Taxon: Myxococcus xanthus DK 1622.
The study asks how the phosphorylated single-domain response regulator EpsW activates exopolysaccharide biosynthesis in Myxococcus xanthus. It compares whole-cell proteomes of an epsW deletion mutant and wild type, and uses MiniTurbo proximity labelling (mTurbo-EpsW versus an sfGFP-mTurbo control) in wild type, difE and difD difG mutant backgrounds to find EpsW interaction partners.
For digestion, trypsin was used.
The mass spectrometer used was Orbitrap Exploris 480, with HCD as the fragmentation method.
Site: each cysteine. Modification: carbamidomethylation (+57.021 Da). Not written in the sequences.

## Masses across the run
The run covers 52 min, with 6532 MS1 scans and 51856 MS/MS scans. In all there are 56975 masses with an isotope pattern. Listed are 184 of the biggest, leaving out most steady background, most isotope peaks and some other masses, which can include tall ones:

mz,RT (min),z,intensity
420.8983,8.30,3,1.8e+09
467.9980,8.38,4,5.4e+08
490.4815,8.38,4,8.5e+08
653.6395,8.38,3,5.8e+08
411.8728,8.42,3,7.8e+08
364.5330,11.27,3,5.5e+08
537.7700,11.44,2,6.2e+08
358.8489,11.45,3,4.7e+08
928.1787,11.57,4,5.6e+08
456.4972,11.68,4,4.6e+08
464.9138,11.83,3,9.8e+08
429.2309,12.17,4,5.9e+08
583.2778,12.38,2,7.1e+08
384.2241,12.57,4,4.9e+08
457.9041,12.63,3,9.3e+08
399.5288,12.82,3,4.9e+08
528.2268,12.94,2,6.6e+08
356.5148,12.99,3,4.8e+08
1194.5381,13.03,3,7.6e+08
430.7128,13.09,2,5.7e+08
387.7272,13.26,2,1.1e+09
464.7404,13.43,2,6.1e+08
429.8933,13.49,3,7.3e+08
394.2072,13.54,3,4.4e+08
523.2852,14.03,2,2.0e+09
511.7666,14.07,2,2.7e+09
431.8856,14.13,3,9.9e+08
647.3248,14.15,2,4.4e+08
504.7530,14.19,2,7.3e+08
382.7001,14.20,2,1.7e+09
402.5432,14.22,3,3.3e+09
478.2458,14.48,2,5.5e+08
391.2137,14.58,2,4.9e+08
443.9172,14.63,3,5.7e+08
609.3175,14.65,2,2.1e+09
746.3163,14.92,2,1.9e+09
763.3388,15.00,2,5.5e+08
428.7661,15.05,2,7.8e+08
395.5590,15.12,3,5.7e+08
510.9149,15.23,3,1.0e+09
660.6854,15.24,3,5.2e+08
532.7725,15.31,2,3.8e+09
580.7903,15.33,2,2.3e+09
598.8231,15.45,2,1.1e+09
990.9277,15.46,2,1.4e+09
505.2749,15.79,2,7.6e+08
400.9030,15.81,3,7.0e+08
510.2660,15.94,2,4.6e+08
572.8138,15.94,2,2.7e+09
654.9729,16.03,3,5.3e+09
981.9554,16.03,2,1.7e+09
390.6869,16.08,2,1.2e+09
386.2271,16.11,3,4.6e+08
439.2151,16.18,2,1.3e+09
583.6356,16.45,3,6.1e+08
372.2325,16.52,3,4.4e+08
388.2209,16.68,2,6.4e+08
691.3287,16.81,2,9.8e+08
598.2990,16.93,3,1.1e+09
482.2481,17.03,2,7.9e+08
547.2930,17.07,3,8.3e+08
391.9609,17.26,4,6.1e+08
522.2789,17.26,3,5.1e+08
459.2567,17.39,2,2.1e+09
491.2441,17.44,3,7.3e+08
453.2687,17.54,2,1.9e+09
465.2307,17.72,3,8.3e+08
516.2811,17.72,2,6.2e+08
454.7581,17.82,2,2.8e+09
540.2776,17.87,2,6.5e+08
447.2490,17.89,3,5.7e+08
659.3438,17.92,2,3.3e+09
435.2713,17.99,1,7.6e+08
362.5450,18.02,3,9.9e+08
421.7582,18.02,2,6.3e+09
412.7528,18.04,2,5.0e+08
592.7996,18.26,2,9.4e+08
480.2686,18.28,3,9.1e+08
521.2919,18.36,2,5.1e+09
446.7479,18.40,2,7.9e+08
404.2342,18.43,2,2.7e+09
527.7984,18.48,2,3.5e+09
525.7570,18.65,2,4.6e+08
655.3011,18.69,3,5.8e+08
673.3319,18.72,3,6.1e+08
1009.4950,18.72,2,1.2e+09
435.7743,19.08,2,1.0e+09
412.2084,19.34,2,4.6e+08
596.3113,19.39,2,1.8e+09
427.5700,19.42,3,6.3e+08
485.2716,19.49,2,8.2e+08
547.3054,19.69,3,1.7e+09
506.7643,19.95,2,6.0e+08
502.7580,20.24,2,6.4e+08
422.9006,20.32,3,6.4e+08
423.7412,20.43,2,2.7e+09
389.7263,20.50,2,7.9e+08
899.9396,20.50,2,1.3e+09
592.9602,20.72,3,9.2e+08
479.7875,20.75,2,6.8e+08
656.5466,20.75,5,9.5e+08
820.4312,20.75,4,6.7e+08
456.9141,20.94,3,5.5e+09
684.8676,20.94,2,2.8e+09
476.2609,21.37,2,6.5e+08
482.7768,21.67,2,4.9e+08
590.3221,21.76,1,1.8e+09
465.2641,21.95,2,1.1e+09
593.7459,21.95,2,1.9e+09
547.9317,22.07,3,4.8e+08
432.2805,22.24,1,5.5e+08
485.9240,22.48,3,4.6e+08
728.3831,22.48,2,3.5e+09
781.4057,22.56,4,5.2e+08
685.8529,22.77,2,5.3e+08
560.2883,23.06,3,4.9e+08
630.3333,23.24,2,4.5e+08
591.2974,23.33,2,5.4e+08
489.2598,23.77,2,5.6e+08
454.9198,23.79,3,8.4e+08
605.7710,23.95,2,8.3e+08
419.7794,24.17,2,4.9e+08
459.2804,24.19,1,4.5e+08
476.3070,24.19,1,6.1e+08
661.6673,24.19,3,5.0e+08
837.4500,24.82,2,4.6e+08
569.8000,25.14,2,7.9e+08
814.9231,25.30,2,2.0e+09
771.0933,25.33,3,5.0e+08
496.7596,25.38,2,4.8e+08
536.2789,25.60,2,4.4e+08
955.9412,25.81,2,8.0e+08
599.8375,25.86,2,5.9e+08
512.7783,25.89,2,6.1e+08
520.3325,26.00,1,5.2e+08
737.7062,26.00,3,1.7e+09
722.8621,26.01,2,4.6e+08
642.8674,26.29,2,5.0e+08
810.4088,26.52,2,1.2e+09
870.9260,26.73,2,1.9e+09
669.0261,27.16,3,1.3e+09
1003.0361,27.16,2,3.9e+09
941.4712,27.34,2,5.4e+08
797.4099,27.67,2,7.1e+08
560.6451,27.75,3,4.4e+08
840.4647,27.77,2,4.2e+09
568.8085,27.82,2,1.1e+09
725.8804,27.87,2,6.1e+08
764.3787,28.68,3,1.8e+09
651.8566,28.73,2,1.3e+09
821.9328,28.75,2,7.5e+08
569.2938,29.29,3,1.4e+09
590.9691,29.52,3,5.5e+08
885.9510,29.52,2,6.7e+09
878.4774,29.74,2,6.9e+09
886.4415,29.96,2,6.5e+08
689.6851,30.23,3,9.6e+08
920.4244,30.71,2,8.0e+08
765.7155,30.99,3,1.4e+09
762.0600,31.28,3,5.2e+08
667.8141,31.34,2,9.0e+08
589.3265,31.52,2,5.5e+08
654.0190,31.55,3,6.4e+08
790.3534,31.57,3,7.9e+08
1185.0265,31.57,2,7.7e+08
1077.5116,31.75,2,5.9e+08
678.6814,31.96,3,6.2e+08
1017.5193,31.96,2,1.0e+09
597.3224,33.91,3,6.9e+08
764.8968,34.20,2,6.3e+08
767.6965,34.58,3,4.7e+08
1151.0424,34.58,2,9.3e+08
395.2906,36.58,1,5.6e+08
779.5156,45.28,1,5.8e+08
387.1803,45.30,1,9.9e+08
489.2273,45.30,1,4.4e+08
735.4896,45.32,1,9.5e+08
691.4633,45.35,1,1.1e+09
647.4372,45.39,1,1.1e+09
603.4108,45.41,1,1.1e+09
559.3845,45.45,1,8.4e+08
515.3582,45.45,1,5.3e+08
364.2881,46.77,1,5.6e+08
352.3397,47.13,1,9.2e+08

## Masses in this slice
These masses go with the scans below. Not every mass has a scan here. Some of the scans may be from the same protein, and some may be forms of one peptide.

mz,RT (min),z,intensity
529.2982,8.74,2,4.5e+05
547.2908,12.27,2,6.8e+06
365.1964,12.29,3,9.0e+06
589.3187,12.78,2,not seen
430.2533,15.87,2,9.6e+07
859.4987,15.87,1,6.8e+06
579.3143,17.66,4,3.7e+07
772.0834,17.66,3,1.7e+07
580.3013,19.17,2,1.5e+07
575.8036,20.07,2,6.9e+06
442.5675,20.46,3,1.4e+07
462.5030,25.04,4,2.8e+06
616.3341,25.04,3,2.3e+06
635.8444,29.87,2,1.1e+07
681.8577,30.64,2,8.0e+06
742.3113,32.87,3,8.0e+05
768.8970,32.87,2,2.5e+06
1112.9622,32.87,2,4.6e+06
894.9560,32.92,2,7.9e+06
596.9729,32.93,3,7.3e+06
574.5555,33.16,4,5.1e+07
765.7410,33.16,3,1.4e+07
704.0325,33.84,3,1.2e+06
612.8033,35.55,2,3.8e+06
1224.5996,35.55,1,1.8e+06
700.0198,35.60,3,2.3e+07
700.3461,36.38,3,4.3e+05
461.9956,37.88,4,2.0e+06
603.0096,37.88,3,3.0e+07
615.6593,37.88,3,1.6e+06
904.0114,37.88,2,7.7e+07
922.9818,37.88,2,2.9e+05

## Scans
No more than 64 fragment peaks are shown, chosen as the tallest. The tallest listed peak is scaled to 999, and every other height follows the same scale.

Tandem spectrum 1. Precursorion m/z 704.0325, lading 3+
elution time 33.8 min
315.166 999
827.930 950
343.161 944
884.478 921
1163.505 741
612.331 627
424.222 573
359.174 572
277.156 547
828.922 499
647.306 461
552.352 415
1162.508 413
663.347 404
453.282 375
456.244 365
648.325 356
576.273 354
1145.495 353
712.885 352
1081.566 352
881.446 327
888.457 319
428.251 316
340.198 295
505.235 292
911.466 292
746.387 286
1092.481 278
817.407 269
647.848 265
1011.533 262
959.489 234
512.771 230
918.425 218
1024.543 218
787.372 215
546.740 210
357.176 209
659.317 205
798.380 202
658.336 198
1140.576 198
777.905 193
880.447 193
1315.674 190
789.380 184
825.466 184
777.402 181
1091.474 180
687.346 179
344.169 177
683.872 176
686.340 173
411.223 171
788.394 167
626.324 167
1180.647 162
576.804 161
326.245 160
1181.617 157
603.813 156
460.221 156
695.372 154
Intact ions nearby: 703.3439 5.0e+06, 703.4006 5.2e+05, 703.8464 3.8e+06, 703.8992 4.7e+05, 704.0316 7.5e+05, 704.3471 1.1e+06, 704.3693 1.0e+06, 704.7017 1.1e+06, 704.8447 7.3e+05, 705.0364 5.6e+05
Ions assigned:
mz,ion
340.198,y3 +IAH
453.282,y4 +L
552.352,y5 +V
825.466,y7 +CI
1011.533,y9 +AD
1140.576,y10 +E
663.347,y12++ +GK
712.885,y13++ +V
777.402,y14++ +E
827.930,y15++ +T
884.478,y16++ +I
343.161,b4
456.244,b5 +I
686.340,b7 +TE
626.324,y11-NH3++
1081.566,b11-H2O
576.804,b12-H2O++
315.166,a4
428.251,a5
326.245,internal-IVL
777.905,y14++ 13C
Potential peptides:
* AGDVITEVGKEADCIVLIAH, 0.99

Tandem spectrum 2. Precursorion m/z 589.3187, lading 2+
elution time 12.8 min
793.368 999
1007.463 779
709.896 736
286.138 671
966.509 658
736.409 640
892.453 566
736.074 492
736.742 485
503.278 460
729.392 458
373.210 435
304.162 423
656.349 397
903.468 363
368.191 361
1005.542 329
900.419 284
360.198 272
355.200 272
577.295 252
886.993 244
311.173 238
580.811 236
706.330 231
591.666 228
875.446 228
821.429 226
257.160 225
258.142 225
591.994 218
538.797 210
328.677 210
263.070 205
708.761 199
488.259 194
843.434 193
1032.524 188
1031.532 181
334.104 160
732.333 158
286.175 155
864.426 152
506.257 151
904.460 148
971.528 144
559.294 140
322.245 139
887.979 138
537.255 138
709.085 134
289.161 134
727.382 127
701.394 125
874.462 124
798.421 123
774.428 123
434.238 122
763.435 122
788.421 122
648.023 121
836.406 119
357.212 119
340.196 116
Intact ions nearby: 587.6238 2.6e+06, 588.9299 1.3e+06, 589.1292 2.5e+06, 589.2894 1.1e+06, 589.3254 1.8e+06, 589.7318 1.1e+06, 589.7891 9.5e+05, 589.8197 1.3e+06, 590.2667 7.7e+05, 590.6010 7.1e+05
Ions assigned:
mz,ion
821.429,y6
892.453,y7 +A
1005.542,y8 +L
503.278,y8++
538.797,y9++ +A
286.175,b3 +TAL
357.212,b4 +A
774.428,b7 +NRF
903.468,b8 +E
1031.532,b9 +Q
257.160,y2-H2O
258.142,y2-NH3
874.462,y7-H2O
875.446,y7-NH3
580.811,p-NH3++
Potential peptides:
* TALANRFEQK, 0.99

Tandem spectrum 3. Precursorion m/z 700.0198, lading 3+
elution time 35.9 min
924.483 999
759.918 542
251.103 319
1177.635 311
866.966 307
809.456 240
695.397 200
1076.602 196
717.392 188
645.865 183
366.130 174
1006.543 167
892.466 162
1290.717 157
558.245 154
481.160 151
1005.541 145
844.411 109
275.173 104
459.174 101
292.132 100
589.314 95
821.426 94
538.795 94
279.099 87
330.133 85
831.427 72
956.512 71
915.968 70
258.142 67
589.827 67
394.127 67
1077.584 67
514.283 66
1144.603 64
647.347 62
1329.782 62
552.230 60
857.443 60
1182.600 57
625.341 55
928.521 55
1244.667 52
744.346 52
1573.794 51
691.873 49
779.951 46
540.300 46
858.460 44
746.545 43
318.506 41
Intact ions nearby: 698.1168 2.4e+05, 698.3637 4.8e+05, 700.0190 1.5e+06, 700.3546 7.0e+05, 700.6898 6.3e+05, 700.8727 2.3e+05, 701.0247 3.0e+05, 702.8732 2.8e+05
Against scan 2, this peptide measures about 920.41 Da heavier. The peaks in common include that scan's y6, y7, y8 and y9++.
Ions assigned:
mz,ion
275.173,y2 +QK
821.426,y6
892.466,y7 +A
1005.541,y8 +L
1076.602,y9 +A
538.795,y9++
1177.635,y10 +T
589.314,y10++
1290.717,y11 +L
645.865,y11++
695.397,y12++ +V
759.918,y13++ +E
809.456,y14++ +V
866.966,y15++ +D
924.483,y16++ +D
251.103,b2 +SY
366.130,b3 +D
481.160,b4 +D
258.142,y2-NH3
858.460,y15-NH3++
915.968,y16-NH3++
279.099,internal-YD
330.133,internal-DDV
394.127,internal-YDD
459.174,internal-DDVE
1006.543,y8 13C
Potential peptides:
* SYDDVEVLTALANRFEQK, 0.99

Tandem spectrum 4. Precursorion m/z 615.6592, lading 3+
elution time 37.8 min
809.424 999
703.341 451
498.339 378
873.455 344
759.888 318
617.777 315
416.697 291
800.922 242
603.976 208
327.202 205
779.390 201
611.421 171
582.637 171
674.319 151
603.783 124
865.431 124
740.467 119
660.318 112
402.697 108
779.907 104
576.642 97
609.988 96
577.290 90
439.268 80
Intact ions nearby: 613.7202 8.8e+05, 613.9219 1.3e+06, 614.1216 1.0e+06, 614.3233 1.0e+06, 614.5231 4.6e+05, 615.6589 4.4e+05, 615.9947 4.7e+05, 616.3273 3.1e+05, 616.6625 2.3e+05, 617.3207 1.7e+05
Ions assigned:
mz,ion
498.339,y4
611.421,y5 +L
740.467,y6 +E
703.341,y11++
759.888,y12++ +I
809.424,y13++ +V
873.455,y14++ +Q
582.637,y14+++
327.202,b3 +VQV
800.922,y13-NH3++
609.988,p-NH3+++
Potential peptides:
* VQVIPQELCELPLLR + a calcium ion in place of two protons (+37.947 Da) (site open), 0.90

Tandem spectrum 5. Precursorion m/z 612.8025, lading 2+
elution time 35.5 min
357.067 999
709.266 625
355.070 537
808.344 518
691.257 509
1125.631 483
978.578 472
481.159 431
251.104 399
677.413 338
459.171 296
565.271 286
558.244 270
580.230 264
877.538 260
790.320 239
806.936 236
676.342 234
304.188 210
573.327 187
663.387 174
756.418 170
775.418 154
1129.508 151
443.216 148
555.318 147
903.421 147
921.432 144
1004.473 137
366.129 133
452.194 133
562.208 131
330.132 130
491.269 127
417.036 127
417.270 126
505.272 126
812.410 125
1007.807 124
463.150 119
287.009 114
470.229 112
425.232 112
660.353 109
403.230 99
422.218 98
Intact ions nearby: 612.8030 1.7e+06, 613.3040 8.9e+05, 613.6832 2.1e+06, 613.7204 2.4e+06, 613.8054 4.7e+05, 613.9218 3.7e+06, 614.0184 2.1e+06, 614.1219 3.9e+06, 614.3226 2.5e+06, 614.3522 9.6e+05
Relative to scan 3, this peptide measures about 873.45 Da lighter. The peaks in common include scan 3's b2, b3 and b4. Moved by the same mass: that scan's y10 to 304.188 (y3 here), y11 to 417.270 (y4 here).
Ions assigned:
mz,ion
304.188,y3 +TAL
417.270,y4 +L
251.104,b2 +SY
366.129,b3 +D
481.159,b4 +D
580.230,b5 +V
709.266,b6 +E
808.344,b7 +V
921.432,b8 +L
463.150,b4-H2O
562.208,b5-H2O
691.257,b6-H2O
790.320,b7-H2O
903.421,b8-H2O
1004.473,b9-H2O
330.132,internal-DDV
443.216,internal-DVEV
459.171,internal-DDVE
Potential peptides:
* SYDDVEVLTAL, 0.99

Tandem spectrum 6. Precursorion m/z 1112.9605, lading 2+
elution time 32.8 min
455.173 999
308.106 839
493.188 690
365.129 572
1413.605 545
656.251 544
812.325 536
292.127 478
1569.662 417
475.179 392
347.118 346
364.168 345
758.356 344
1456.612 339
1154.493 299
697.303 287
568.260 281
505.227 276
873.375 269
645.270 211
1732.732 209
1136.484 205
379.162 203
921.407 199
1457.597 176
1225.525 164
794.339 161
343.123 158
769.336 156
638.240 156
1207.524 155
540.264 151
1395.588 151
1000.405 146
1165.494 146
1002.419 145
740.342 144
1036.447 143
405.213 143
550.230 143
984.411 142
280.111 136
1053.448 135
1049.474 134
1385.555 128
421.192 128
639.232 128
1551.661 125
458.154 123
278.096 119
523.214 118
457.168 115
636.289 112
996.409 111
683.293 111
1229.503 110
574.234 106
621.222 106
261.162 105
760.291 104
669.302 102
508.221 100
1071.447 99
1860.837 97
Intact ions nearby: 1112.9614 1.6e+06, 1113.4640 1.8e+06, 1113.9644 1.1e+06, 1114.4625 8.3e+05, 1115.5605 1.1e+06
Ions assigned:
mz,ion
278.096,y3 +GSD
365.129,y4 +S
493.188,y5 +Q
656.251,y6 +Y
769.336,y7 +L
1000.405,y9 +CA
1071.447,y10 +A
1229.503,y12 +GT
1413.605,y14 +PS
308.106,b2 +FC
455.173,b3 +F
568.260,b4 +I
697.303,b5 +E
812.325,b6 +D
996.409,b8 +PS
1053.448,b9 +G
1154.493,b10 +T
1225.525,b11 +A
1385.555,b12 +C
1456.612,b13 +A
1569.662,b14 +L
1732.732,b15 +Y
347.118,y4-H2O
475.179,y5-H2O
638.240,y6-H2O
639.232,y6-NH3
1395.588,y14-H2O
1136.484,b10-H2O
1207.524,b11-H2O
1551.661,b14-H2O
280.111,a2
540.264,a4
669.302,a5
292.127,internal-YQ
379.162,internal-YQS
405.213,internal-LYQ
421.192,internal-CFI
505.227,internal-FIED
508.221,internal-CALY
550.230,internal-CFIE
Potential peptides:
* FCFIEDPSGTACALYQSGSD, 0.99

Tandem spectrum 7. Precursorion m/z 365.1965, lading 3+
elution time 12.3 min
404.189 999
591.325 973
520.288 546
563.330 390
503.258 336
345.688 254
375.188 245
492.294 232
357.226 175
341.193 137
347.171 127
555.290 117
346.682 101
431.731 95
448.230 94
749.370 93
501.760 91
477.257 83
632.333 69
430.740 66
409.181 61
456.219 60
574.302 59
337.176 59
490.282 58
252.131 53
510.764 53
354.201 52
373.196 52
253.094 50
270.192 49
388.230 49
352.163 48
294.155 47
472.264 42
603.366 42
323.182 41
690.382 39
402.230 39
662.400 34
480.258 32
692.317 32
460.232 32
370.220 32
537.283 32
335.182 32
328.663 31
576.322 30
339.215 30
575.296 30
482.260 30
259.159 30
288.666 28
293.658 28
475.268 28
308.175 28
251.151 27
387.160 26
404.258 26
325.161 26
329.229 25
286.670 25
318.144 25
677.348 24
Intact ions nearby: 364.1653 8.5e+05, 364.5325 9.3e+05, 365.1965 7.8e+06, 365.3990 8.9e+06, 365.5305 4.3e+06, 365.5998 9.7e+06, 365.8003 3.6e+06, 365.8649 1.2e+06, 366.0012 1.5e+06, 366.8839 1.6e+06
Ions assigned:
mz,ion
347.171,y3 +DGR
404.189,y4 +G
503.258,y5 +V
252.131,y5++
574.302,y6 +A
270.192,b2 +RL
357.226,b3 +S
520.288,b4 +Y
591.325,b5 +A
690.382,b6 +V
431.731,b8++ +GD
460.232,b9++ +G
387.160,y4-NH3
339.215,b3-H2O
329.229,a3
492.294,a4
563.330,a5
662.400,a6
Potential peptides:
* RLSYAVGDGR, 0.99
Another precursor seems to contribute: NKPHVNIGTIGHVDHGK (5+, m/z 365.40): y3 341.193, y4 456.219, b4 477.257, y5 555.290, b5 576.322, y7 749.370

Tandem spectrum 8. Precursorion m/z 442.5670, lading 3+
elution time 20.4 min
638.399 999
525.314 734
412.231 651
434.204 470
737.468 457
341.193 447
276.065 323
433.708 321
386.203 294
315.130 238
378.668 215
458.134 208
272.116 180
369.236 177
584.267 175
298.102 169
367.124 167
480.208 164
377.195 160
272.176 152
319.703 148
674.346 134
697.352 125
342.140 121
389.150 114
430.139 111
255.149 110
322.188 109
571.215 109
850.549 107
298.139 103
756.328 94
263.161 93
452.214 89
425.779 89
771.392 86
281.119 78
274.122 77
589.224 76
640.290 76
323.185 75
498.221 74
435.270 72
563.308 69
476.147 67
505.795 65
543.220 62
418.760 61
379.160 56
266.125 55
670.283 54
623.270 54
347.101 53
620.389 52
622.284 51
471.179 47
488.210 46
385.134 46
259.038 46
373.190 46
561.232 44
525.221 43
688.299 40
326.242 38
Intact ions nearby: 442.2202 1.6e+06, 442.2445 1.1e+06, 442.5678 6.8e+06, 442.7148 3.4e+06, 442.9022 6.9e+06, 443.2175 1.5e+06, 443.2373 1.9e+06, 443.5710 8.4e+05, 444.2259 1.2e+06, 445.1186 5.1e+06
Ions assigned:
mz,ion
341.193,y3 +HGK
412.231,y4 +A
525.314,y5 +I
263.161,y5++
638.399,y6 +L
319.703,y6++
737.468,y7 +V
369.236,y7++
850.549,y8 +I
425.779,y8++
505.795,y9++ +C
563.308,y10++ +D
476.147,b4
589.224,b5 +I
688.299,b6 +V
323.185,y3-H2O
298.102,b3-H2O
458.134,b4-H2O
571.215,b5-H2O
670.283,b6-H2O
561.232,a5
266.125,internal-AHG
274.122,internal-CI
276.065,internal-DC
322.188,internal-IAH
326.242,internal-IVL
347.101,internal-ADC
373.190,internal-CIV
389.150,internal-DCI
435.270,internal-LIAH
Potential peptides:
* EADCIVLIAHGK, 0.99

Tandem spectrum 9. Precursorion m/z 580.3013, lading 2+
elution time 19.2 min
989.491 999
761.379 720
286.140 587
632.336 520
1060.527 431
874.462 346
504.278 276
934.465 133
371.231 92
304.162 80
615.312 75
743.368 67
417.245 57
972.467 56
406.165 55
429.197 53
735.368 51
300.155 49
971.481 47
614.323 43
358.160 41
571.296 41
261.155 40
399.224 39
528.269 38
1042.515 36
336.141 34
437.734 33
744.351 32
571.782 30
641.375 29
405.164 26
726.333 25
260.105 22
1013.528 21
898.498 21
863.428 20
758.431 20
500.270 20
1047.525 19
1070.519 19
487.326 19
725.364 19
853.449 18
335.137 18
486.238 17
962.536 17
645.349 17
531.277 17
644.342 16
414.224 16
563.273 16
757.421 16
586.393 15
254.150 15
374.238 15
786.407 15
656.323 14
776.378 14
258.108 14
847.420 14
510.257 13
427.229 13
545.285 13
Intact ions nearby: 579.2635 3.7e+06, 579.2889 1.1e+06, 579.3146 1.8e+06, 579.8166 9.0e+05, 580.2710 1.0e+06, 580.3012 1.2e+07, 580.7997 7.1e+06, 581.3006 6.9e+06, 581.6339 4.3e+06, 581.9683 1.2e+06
Ions assigned:
mz,ion
304.162,y2 +ER
417.245,y3 +L
504.278,y4 +S
632.336,y5 +Q
761.379,y6 +E
874.462,y7 +L
437.734,y7++
989.491,y8 +D
1060.527,y9 +A
286.140,b3 +VAD
399.224,b4 +L
528.269,b5 +E
656.323,b6 +Q
614.323,y5-H2O
615.312,y5-NH3
744.351,y6-NH3
971.481,y8-H2O
972.467,y8-NH3
486.238,y8-H2O++
1042.515,y9-H2O
510.257,b5-H2O
726.333,b7-NH3
371.231,a4
500.270,a5
571.296,p-H2O++
258.108,internal-EQ
300.155,internal-ADL
358.160,internal-DLE
429.197,internal-ADLE
Potential peptides:
* VADLEQSLER, 0.99

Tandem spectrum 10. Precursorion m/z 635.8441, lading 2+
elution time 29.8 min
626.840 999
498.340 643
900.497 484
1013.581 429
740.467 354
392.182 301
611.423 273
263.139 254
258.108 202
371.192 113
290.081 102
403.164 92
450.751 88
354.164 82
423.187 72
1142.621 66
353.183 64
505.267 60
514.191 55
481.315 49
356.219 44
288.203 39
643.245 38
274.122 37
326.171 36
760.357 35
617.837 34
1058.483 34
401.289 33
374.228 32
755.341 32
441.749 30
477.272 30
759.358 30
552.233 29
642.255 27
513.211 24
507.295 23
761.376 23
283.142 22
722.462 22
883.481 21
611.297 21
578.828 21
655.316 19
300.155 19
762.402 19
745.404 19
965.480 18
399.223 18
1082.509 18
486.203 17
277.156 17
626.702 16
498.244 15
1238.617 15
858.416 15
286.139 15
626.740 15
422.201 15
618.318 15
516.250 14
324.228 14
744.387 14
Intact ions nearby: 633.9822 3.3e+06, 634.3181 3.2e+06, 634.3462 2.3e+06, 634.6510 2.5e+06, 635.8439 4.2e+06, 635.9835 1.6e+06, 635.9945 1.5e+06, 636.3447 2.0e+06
Compared with scan 4, this peptide measures about 574.28 Da lighter. Shared peaks include scan 4's y4, y5 and y6.
Ions assigned:
mz,ion
288.203,y2 +LR
401.289,y3 +L
498.340,y4 +P
611.423,y5 +L
740.467,y6 +E
900.497,y7 +C
450.751,y7++
1013.581,y8 +L
507.295,y8++
1142.621,y9 +E
258.108,b2 +QE
371.192,b3 +L
481.315,y4-NH3
722.462,y6-H2O
441.749,y7-H2O++
353.183,b3-H2O
354.164,b3-NH3
513.211,b4-H2O
514.191,b4-NH3
642.255,b5-H2O
643.245,b5-NH3
755.341,b6-H2O
965.480,b8-H2O
626.840,p-H2O++
274.122,internal-LC
290.081,internal-CE
324.228,internal-LPL
403.164,internal-ELC
516.250,internal-LCEL
Potential peptides:
* QELCELPLLR, 0.99

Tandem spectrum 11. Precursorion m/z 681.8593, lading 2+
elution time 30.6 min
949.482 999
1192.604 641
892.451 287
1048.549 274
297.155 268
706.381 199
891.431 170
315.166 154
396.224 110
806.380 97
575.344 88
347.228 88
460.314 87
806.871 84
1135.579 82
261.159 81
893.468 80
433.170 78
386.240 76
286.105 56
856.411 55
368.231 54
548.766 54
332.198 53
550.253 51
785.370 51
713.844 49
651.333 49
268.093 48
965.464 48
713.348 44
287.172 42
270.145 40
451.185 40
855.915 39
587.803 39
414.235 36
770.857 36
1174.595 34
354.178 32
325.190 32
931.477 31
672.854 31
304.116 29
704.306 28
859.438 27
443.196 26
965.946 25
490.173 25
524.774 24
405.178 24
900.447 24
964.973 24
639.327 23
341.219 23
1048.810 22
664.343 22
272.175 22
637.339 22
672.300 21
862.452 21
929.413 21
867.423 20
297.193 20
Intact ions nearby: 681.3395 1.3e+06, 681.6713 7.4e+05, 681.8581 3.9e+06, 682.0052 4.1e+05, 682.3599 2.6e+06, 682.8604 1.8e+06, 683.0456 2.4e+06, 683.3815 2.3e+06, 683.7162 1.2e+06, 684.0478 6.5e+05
Ions assigned:
mz,ion
347.228,y3 +TVK
460.314,y4 +L
575.344,y5 +D
706.381,y6 +M
892.451,y7 +W
949.482,y8 +G
1048.549,y9 +V
524.774,y9++
1135.579,y10 +S
1192.604,y11 +G
315.166,b4
414.235,b5 +V
931.477,y8-H2O
1174.595,y11-H2O
587.803,y11-H2O++
637.339,y12-H2O++
297.155,b4-H2O
396.224,b5-H2O
639.327,b7-H2O
287.172,a4
386.240,a5
672.854,p-H2O++
490.173,internal-GWMD
Potential peptides:
* AVGSVGWMDLTVK, 0.99

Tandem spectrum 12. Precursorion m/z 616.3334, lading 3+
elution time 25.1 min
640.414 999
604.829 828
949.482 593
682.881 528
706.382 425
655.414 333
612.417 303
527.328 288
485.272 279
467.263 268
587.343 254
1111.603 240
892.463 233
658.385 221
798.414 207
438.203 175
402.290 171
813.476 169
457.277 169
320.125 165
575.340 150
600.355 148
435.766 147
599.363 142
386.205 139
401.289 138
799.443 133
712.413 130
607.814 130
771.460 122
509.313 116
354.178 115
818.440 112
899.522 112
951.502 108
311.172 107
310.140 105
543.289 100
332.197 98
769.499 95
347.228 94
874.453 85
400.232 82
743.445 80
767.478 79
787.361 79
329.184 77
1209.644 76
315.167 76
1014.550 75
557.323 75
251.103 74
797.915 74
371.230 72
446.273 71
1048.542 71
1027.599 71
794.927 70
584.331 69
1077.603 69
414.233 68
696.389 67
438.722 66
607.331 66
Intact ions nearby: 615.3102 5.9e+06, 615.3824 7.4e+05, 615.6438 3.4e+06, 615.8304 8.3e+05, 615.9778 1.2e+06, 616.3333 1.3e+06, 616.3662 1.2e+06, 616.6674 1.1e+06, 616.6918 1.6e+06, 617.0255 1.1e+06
Relative to scan 11, the neutral mass is about 484.27 Da heavier. Recurring here: scan 11's y3, y5, y6, y7, y8 and y9. Moved by the same mass: scan 11's b4 to 799.443 (b8 here).
Ions assigned:
mz,ion
347.228,y3 +TVK
575.340,y5 +DL
706.382,y6 +M
892.463,y7 +W
949.482,y8 +G
1048.542,y9 +V
712.413,b7
799.443,b8 +S
400.232,b8++
557.323,y5-H2O
874.453,y7-H2O
771.460,a8
Potential peptides:
* MKKPAVGSVGWMDLTVK, 0.90

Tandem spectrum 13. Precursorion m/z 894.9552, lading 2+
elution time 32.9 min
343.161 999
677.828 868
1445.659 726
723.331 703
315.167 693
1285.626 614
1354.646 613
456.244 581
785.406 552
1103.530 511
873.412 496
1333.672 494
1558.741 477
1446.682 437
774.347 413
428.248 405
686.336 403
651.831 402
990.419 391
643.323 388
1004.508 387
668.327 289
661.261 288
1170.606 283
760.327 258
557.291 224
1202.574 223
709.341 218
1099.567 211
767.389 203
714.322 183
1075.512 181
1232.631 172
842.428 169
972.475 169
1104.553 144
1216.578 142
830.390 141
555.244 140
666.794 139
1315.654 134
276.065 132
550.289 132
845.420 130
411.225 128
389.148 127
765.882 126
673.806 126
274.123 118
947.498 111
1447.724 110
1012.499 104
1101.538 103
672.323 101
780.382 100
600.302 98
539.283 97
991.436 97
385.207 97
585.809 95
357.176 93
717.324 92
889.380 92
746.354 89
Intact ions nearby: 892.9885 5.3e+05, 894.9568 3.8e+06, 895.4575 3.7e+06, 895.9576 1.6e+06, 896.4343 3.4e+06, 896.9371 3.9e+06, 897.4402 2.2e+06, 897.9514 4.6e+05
Relative to scan 1, the neutral mass is about 321.18 Da lighter. The peaks in common include scan 1's b4, b5 and b7.
Ions assigned:
mz,ion
947.498,y8
1004.508,y9 +G
1232.631,y11 +EV
1333.672,y12 +T
343.161,b4
456.244,b5 +I
557.291,b6 +T
686.336,b7 +E
785.406,b8 +V
842.428,b9 +G
1099.567,b11 +KE
550.289,b11++
1170.606,b12 +A
585.809,b12++
1285.626,b13 +D
643.323,b13++
1445.659,b14 +C
723.331,b14++
1558.741,b15 +I
1315.654,y12-H2O
539.283,b6-H2O
668.327,b7-H2O
767.389,b8-H2O
714.322,b14-H2O++
315.167,a4
428.248,a5
274.123,internal-CI
276.065,internal-DC
385.207,internal-GDVI
389.148,internal-DCI
Potential peptides:
* AGDVITEVGKEADCIVL, 0.99

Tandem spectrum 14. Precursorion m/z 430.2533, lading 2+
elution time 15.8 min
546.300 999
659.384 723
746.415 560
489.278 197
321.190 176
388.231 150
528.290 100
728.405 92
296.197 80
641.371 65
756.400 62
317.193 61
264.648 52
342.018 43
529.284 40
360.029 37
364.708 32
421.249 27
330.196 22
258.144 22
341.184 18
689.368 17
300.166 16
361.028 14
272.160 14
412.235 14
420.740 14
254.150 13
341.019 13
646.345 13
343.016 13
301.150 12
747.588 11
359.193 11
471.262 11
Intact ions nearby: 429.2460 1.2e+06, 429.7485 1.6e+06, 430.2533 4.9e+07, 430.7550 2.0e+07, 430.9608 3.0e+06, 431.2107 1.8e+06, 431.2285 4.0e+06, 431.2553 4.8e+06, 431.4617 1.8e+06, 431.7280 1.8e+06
Ions assigned:
mz,ion
317.193,y3 +AAR
388.231,y4 +A
489.278,y5 +T
546.300,y6 +G
659.384,y7 +L
330.196,y7++
746.415,y8 +S
300.166,y3-NH3
528.290,y6-H2O
264.648,y6-H2O++
641.371,y7-H2O
321.190,y7-H2O++
728.405,y8-H2O
364.708,y8-H2O++
296.197,b3-H2O
421.249,p-H2O++
254.150,internal-LGT-H2O
258.144,internal-SLG
272.160,internal-LGT
301.150,internal-GTAA
359.193,internal-SLGT
Potential peptides:
* LSLGTAAAR, 0.99

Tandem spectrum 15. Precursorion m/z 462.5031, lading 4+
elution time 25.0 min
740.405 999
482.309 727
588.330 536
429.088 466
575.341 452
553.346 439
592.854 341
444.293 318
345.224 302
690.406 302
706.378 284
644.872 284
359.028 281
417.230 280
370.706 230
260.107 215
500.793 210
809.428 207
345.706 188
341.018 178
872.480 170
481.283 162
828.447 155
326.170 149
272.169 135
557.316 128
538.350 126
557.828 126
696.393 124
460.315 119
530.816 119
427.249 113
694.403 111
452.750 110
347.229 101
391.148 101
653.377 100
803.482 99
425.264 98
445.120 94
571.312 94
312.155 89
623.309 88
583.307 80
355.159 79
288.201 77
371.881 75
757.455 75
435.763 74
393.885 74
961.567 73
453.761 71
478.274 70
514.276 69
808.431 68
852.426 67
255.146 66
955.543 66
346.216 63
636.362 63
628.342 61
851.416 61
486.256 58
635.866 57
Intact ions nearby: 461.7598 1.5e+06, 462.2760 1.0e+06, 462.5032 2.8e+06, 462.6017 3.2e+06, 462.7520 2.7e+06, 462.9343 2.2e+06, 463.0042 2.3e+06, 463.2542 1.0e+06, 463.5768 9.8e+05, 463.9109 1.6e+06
Same neutral mass as scan 12, in a different charge state and at about the same time. Recurring here: scan 12's y3, y5 and y6.
Ions assigned:
mz,ion
347.229,y3 +TVK
460.315,y4 +L
575.341,y5 +D
706.378,y6 +M
955.543,b10
478.274,b10++
571.312,b11++ +W
694.403,b7-H2O
Potential peptides:
* MKKPAVGSVGWMDLTVK, 0.90

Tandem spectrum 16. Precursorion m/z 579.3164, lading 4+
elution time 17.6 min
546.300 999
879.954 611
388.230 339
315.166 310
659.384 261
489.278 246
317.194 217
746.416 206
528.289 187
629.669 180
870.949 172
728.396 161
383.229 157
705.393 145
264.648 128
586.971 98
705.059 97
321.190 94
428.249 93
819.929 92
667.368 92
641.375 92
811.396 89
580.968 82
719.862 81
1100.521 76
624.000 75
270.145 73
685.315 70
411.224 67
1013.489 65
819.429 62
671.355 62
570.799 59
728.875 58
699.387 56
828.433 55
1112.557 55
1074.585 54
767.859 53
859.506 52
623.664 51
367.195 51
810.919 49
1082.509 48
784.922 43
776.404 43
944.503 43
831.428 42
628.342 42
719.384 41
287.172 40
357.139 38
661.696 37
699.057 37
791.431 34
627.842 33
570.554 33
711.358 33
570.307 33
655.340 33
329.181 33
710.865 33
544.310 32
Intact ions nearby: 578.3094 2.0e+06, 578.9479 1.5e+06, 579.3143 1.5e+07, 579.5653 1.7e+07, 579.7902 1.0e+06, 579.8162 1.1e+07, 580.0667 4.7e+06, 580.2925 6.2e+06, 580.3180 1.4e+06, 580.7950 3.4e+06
Relative to scan 14, this peptide measures about 1454.74 Da heavier. The peaks in common include scan 14's y3, y4, y5, y6, y7 and y8.
Ions assigned:
mz,ion
317.194,y3 +AAR
388.230,y4 +A
489.278,y5 +T
546.300,y6 +G
659.384,y7 +L
746.416,y8 +S
859.506,y9 +L
1074.585,y11 +SQ
831.428,y17++
879.954,y18++ +P
586.971,y18+++
629.669,y19+++ +K
667.368,y20+++ +I
705.059,y21+++ +I
315.166,b3 +SNI
428.249,b4 +I
1112.557,b11
784.922,b15++
828.433,b16++ +S
528.289,y6-H2O
264.648,y6-H2O++
641.375,y7-H2O
321.190,y7-H2O++
870.949,y18-H2O++
411.224,b4-NH3
655.340,b13-H2O++
719.862,b14-NH3++
776.404,b15-NH3++
819.429,b16-H2O++
287.172,a3
329.181,internal-AEK
357.139,internal-PGSD
705.393,y21+++ 13C
819.929,b16-H2O++ 13C
Potential peptides:
* SNIIKPGSDAEKSQLSLGTAAAR, 0.99

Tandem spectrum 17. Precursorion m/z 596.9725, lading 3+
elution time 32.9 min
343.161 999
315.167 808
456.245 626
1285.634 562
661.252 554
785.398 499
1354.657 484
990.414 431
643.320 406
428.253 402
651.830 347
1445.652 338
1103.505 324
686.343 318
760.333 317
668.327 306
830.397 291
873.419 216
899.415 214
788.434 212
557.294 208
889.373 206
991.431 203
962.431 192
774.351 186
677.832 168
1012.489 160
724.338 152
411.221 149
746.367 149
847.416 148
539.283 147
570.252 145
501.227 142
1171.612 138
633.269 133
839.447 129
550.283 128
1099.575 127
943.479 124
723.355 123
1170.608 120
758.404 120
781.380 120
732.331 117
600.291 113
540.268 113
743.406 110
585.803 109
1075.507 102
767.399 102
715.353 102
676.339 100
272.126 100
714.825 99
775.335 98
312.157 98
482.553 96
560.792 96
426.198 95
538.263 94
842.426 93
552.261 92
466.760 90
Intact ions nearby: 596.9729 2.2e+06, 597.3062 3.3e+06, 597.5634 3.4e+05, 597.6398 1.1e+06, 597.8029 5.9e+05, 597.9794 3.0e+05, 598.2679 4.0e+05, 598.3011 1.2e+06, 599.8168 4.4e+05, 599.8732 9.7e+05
The same neutral mass as scan 13, in a different charge state and at about the same time. The peaks in common include scan 13's b9, b11, b11++, b12, b12++, b13, b13++ and b14.
Ions assigned:
mz,ion
343.161,b4
456.245,b5 +I
557.294,b6 +T
686.343,b7 +E
785.398,b8 +V
842.426,b9 +G
1099.575,b11 +KE
550.283,b11++
1170.608,b12 +A
585.803,b12++
1285.634,b13 +D
643.320,b13++
1445.652,b14 +C
715.353,y13-NH3++
539.283,b6-H2O
668.327,b7-H2O
767.399,b8-H2O
714.825,b14-NH3++
315.167,a4
428.253,a5
272.126,internal-GDV
1171.612,b12 13C
Potential peptides:
* AGDVITEVGKEADCIVL, 0.99

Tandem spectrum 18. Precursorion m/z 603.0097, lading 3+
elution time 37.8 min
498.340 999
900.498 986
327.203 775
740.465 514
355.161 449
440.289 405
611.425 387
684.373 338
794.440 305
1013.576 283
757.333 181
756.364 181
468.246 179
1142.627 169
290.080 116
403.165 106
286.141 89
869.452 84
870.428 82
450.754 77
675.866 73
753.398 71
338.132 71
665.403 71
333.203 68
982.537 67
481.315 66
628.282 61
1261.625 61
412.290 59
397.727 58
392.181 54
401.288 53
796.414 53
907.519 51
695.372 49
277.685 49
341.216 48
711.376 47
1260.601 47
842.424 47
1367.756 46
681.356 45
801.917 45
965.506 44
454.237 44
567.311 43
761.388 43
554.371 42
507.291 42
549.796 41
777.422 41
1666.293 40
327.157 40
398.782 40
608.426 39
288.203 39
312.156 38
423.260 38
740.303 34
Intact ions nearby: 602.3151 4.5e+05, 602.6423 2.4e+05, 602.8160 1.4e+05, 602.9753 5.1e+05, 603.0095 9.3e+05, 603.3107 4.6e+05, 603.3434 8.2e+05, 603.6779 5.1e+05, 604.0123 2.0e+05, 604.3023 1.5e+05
Against scan 4, the neutral mass is about 37.95 Da lighter. Recurring here: scan 4's b3, y4, y5 and y6. Shifted by that mass, divided by the ion's charge: that scan's y11++ to 684.373.
Ions assigned:
mz,ion
288.203,y2 +LR
401.288,y3 +L
498.340,y4 +P
611.425,y5 +L
740.465,y6 +E
900.498,y7 +C
450.754,y7++
1013.576,y8 +L
507.291,y8++
1142.627,y9 +E
684.373,y11++ +PQ
327.203,b3 +VQV
440.289,b4 +I
665.403,b6 +PQ
794.440,b7 +E
907.519,b8 +L
481.315,y4-NH3
675.866,y11-NH3++
423.260,b4-NH3
777.422,b7-NH3
412.290,a4
290.080,internal-CE
341.216,internal-QVI
355.161,internal-PQE
403.165,internal-ELC
468.246,internal-IPQE
Potential peptides:
* VQVIPQELCELPLLR, 0.99

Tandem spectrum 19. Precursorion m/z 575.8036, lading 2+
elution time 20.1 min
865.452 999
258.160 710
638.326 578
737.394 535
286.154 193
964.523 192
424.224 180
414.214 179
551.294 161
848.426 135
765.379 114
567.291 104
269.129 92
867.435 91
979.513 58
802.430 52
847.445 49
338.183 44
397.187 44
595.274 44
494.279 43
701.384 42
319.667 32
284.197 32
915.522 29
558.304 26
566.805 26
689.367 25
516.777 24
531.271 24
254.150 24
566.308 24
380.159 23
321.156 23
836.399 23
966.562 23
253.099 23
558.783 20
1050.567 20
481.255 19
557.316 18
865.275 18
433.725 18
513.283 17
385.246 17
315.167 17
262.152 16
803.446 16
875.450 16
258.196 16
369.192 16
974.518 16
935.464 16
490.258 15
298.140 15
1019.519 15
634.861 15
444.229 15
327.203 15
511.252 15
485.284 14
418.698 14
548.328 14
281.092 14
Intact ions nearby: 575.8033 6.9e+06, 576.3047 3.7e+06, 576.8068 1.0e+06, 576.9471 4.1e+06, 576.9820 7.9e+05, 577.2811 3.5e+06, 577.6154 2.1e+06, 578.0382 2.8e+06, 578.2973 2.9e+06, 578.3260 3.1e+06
Ions assigned:
mz,ion
338.183,y2 +YR
551.294,y5 +GGV
638.326,y6 +S
319.667,y6++
737.394,y7 +V
865.452,y8 +Q
964.523,y9 +V
286.154,b2 +WV
414.214,b3 +Q
513.283,b4 +V
321.156,y2-NH3
847.445,y8-H2O
848.426,y8-NH3
424.224,y8-H2O++
397.187,b3-NH3
258.160,a2
485.284,a4
566.805,p-H2O++
567.291,p-NH3++
315.167,internal-QVS
327.203,internal-VQV
Potential peptides:
* WVQVSGGVYR, 0.99

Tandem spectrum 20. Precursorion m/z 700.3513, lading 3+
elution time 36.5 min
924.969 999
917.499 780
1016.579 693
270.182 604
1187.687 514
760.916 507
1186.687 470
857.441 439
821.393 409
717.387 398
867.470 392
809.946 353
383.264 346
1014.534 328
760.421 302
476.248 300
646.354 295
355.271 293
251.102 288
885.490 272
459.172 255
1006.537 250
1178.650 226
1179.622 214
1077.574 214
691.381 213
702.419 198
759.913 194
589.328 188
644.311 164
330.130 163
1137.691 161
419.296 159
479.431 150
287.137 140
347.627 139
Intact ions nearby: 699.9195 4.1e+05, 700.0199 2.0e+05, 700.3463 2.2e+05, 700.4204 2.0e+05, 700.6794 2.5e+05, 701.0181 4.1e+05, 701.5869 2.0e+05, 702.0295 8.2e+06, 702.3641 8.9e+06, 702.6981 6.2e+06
Against scan 3, the neutral mass is about 0.99 Da heavier. Recurring here: that scan's b2. Shifted by that mass, divided by the ion's charge: that scan's y8 to 1006.537, y9 to 1077.574, y11++ to 646.354, y13++ to 760.421, y14++ to 809.946.
Ions assigned:
mz,ion
1006.537,y8
1077.574,y9 +A
646.354,y11++ +LT
760.421,y13++ +EV
809.946,y14++ +V
867.470,y15++ +D
924.969,y16++ +D
251.102,b2 +SY
330.130,internal-DDV
459.172,internal-DDVE
760.916,y13++ 13C
Potential peptides:
* SYDDVEVLTALAN[Deamidated]RFEQK, 0.65
* SYDDVEVLTALANRFEQ[Deamidated]K, 0.15

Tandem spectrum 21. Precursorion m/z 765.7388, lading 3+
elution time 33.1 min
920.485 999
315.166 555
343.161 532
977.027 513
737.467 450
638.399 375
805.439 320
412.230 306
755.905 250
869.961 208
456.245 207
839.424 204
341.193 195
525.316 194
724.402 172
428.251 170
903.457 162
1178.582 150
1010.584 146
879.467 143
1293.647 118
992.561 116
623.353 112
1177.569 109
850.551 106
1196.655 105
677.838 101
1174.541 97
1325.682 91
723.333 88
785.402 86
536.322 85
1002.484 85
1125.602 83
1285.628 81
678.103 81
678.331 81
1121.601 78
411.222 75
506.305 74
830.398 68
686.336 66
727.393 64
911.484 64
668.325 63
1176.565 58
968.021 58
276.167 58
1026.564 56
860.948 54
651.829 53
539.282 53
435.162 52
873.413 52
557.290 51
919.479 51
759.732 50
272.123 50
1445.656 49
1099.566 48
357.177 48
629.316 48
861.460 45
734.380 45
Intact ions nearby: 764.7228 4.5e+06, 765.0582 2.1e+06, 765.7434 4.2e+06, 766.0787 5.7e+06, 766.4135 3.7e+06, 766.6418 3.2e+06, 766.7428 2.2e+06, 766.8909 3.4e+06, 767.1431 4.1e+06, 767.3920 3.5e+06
Against scan 1, the neutral mass is about 185.12 Da heavier. The peaks in common include scan 1's b4, b5 and b7. Moved by the same mass: that scan's y3 to 525.316 (y5 here), y4 to 638.399 (y6 here), y5 to 737.467 (y7 here), y7 to 1010.584 (y9 here), y9 to 1196.655 (y11 here).
Ions assigned:
mz,ion
341.193,y3 +HGK
412.230,y4 +A
525.316,y5 +I
638.399,y6 +L
737.467,y7 +V
850.551,y8 +I
1010.584,y9 +C
1125.602,y10 +D
1196.655,y11 +A
1325.682,y12 +E
727.393,y13++ +K
755.905,y14++ +G
805.439,y15++ +V
869.961,y16++ +E
920.485,y17++ +T
977.027,y18++ +I
1026.564,y19++ +V
343.161,b4
456.245,b5 +I
557.290,b6 +T
686.336,b7 +E
785.402,b8 +V
1099.566,b11 +GKE
1285.628,b13 +AD
1445.656,b14 +C
723.333,b14++
860.948,y16-H2O++
911.484,y17-H2O++
968.021,y18-H2O++
539.282,b6-H2O
668.325,b7-H2O
315.166,a4
428.251,a5
759.732,p-H2O+++
272.123,internal-GDV
Potential peptides:
* AGDVITEVGKEADCIVLIAHGK, 0.99

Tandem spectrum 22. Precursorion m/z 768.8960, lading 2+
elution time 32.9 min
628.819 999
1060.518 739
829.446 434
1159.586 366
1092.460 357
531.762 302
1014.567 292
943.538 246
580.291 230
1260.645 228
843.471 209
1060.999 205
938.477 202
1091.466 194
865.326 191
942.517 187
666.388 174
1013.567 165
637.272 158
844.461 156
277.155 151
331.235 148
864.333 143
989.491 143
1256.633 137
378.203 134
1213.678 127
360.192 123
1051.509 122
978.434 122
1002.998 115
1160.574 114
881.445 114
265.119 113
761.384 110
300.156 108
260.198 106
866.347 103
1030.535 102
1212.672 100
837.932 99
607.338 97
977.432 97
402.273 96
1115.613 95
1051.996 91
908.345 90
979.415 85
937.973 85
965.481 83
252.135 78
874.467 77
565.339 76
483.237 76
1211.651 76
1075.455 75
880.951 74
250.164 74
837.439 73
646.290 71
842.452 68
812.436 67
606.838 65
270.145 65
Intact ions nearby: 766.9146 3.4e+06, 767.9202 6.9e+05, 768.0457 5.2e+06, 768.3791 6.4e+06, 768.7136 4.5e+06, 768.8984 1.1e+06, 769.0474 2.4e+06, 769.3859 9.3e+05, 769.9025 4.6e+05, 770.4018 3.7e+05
Against scan 9, this peptide measures about 377.19 Da heavier. Shared peaks include that scan's y6, y7, y8 and y9.
Ions assigned:
mz,ion
761.384,y6
874.467,y7 +L
989.491,y8 +D
1060.518,y9 +A
1159.586,y10 +V
580.291,y10++
1260.645,y11 +T
277.155,b2 +YI
378.203,b3 +T
360.192,b3-H2O
300.156,internal-ADL
Potential peptides:
* YITVADLEQSLER, 0.99

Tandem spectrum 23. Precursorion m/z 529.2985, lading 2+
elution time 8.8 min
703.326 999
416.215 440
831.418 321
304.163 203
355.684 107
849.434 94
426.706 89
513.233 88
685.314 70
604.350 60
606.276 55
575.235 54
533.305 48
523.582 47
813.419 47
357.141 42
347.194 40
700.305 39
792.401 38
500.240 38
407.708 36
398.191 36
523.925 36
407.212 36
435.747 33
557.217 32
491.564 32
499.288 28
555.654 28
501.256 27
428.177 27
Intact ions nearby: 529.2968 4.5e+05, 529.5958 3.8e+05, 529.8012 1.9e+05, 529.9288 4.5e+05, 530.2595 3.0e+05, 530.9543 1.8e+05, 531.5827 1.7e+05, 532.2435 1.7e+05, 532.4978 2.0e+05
Ions assigned:
mz,ion
347.194,y3 +AEK
606.276,y6 +GSD
703.326,y7 +P
831.418,y8 +K
416.215,y8++
685.314,y7-H2O
813.419,y8-H2O
407.212,y8-H2O++
407.708,y8-NH3++
357.141,internal-PGSD
428.177,internal-PGSDA
Potential peptides:
* IIKPGSDAEK, 0.85

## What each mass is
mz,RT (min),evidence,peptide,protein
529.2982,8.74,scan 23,IIKPGSDAEK,Cyclic nucleotide-binding domain protein (Q1CYZ6)
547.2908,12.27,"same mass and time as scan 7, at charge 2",RLSYAVGDGR,Cyclic nucleotide-binding domain protein (Q1CYZ6)
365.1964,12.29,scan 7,RLSYAVGDGR,Cyclic nucleotide-binding domain protein (Q1CYZ6)
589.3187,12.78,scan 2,TALANRFEQK,Cyclic nucleotide-binding domain protein (Q1CYZ6)
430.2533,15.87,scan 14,LSLGTAAAR,Cyclic nucleotide-binding domain protein (Q1CYZ6)
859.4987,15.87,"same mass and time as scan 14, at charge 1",LSLGTAAAR,Cyclic nucleotide-binding domain protein (Q1CYZ6)
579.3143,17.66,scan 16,SNIIKPGSDAEKSQLSLGTAAAR,Cyclic nucleotide-binding domain protein (Q1CYZ6)
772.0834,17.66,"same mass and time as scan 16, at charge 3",SNIIKPGSDAEKSQLSLGTAAAR,Cyclic nucleotide-binding domain protein (Q1CYZ6)
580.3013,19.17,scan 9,VADLEQSLER,Glyoxalase family protein (Q1CXP9)
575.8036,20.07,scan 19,WVQVSGGVYR,Cyclic nucleotide-binding domain protein (Q1CYZ6)
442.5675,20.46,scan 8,EADCIVLIAHGK,Cyclic nucleotide-binding domain protein (Q1CYZ6)
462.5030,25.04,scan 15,MKKPAVGSVGWMDLTVK,Glyoxalase family protein (Q1CXP9)
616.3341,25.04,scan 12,MKKPAVGSVGWMDLTVK,Glyoxalase family protein (Q1CXP9)
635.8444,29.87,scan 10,QELCELPLLR,Cyclic nucleotide-binding domain protein (Q1CYZ6)
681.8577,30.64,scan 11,AVGSVGWMDLTVK,Glyoxalase family protein (Q1CXP9)
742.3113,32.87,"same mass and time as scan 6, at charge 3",FCFIEDPSGTACALYQSGSD,Glyoxalase family protein (Q1CXP9)
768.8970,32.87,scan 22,YITVADLEQSLER,Glyoxalase family protein (Q1CXP9)
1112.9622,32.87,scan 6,FCFIEDPSGTACALYQSGSD,Glyoxalase family protein (Q1CXP9)
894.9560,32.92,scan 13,AGDVITEVGKEADCIVL,Cyclic nucleotide-binding domain protein (Q1CYZ6)
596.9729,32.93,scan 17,AGDVITEVGKEADCIVL,Cyclic nucleotide-binding domain protein (Q1CYZ6)
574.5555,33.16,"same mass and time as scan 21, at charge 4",AGDVITEVGKEADCIVLIAHGK,Cyclic nucleotide-binding domain protein (Q1CYZ6)
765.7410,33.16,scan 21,AGDVITEVGKEADCIVLIAHGK,Cyclic nucleotide-binding domain protein (Q1CYZ6)
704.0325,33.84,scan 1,AGDVITEVGKEADCIVLIAH,Cyclic nucleotide-binding domain protein (Q1CYZ6)
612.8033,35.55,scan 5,SYDDVEVLTAL,Cyclic nucleotide-binding domain protein (Q1CYZ6)
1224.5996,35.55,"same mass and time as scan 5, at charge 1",SYDDVEVLTAL,Cyclic nucleotide-binding domain protein (Q1CYZ6)
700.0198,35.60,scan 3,SYDDVEVLTALANRFEQK,Cyclic nucleotide-binding domain protein (Q1CYZ6)
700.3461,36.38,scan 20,SYDDVEVLTALAN[Deamidated]RFEQK (uncertain),"Cyclic nucleotide-binding domain protein (Q1CYZ6), if the peptide is right"
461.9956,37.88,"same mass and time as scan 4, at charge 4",VQVIPQELCELPLLR with a calcium ion in place of two protons (+37.947 Da) (unlocalised),Cyclic nucleotide-binding domain protein (Q1CYZ6)
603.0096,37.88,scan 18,VQVIPQELCELPLLR,Cyclic nucleotide-binding domain protein (Q1CYZ6)
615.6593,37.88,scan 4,"VQVIPQELCELPLLR plus a calcium ion in place of two protons (+37.947 Da), site not determined",Cyclic nucleotide-binding domain protein (Q1CYZ6)
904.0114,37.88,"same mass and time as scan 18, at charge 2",VQVIPQELCELPLLR,Cyclic nucleotide-binding domain protein (Q1CYZ6)
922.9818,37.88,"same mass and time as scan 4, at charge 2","VQVIPQELCELPLLR plus a calcium ion in place of two protons (+37.947 Da), site not determined",Cyclic nucleotide-binding domain protein (Q1CYZ6)

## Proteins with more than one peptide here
- Scans 1, 2, 3, 4, 5, 7, 8, 10, 13, 14, 16, 17, 18, 19, 21 and 23: 14 peptides of Cyclic nucleotide-binding domain protein (MXAN_6248, Q1CYZ6). These scans cover residues 2-24, 50-59, 63-72, 82-114 and 118-139 of its 469 residues. Scan 20 may belong here too.
- Scans 6, 9, 11, 12, 15 and 22: 5 peptides of Glyoxalase family protein (MXAN_6707, Q1CXP9). These scans cover residues 1-17, 77-89 and 110-129 of its 129 residues.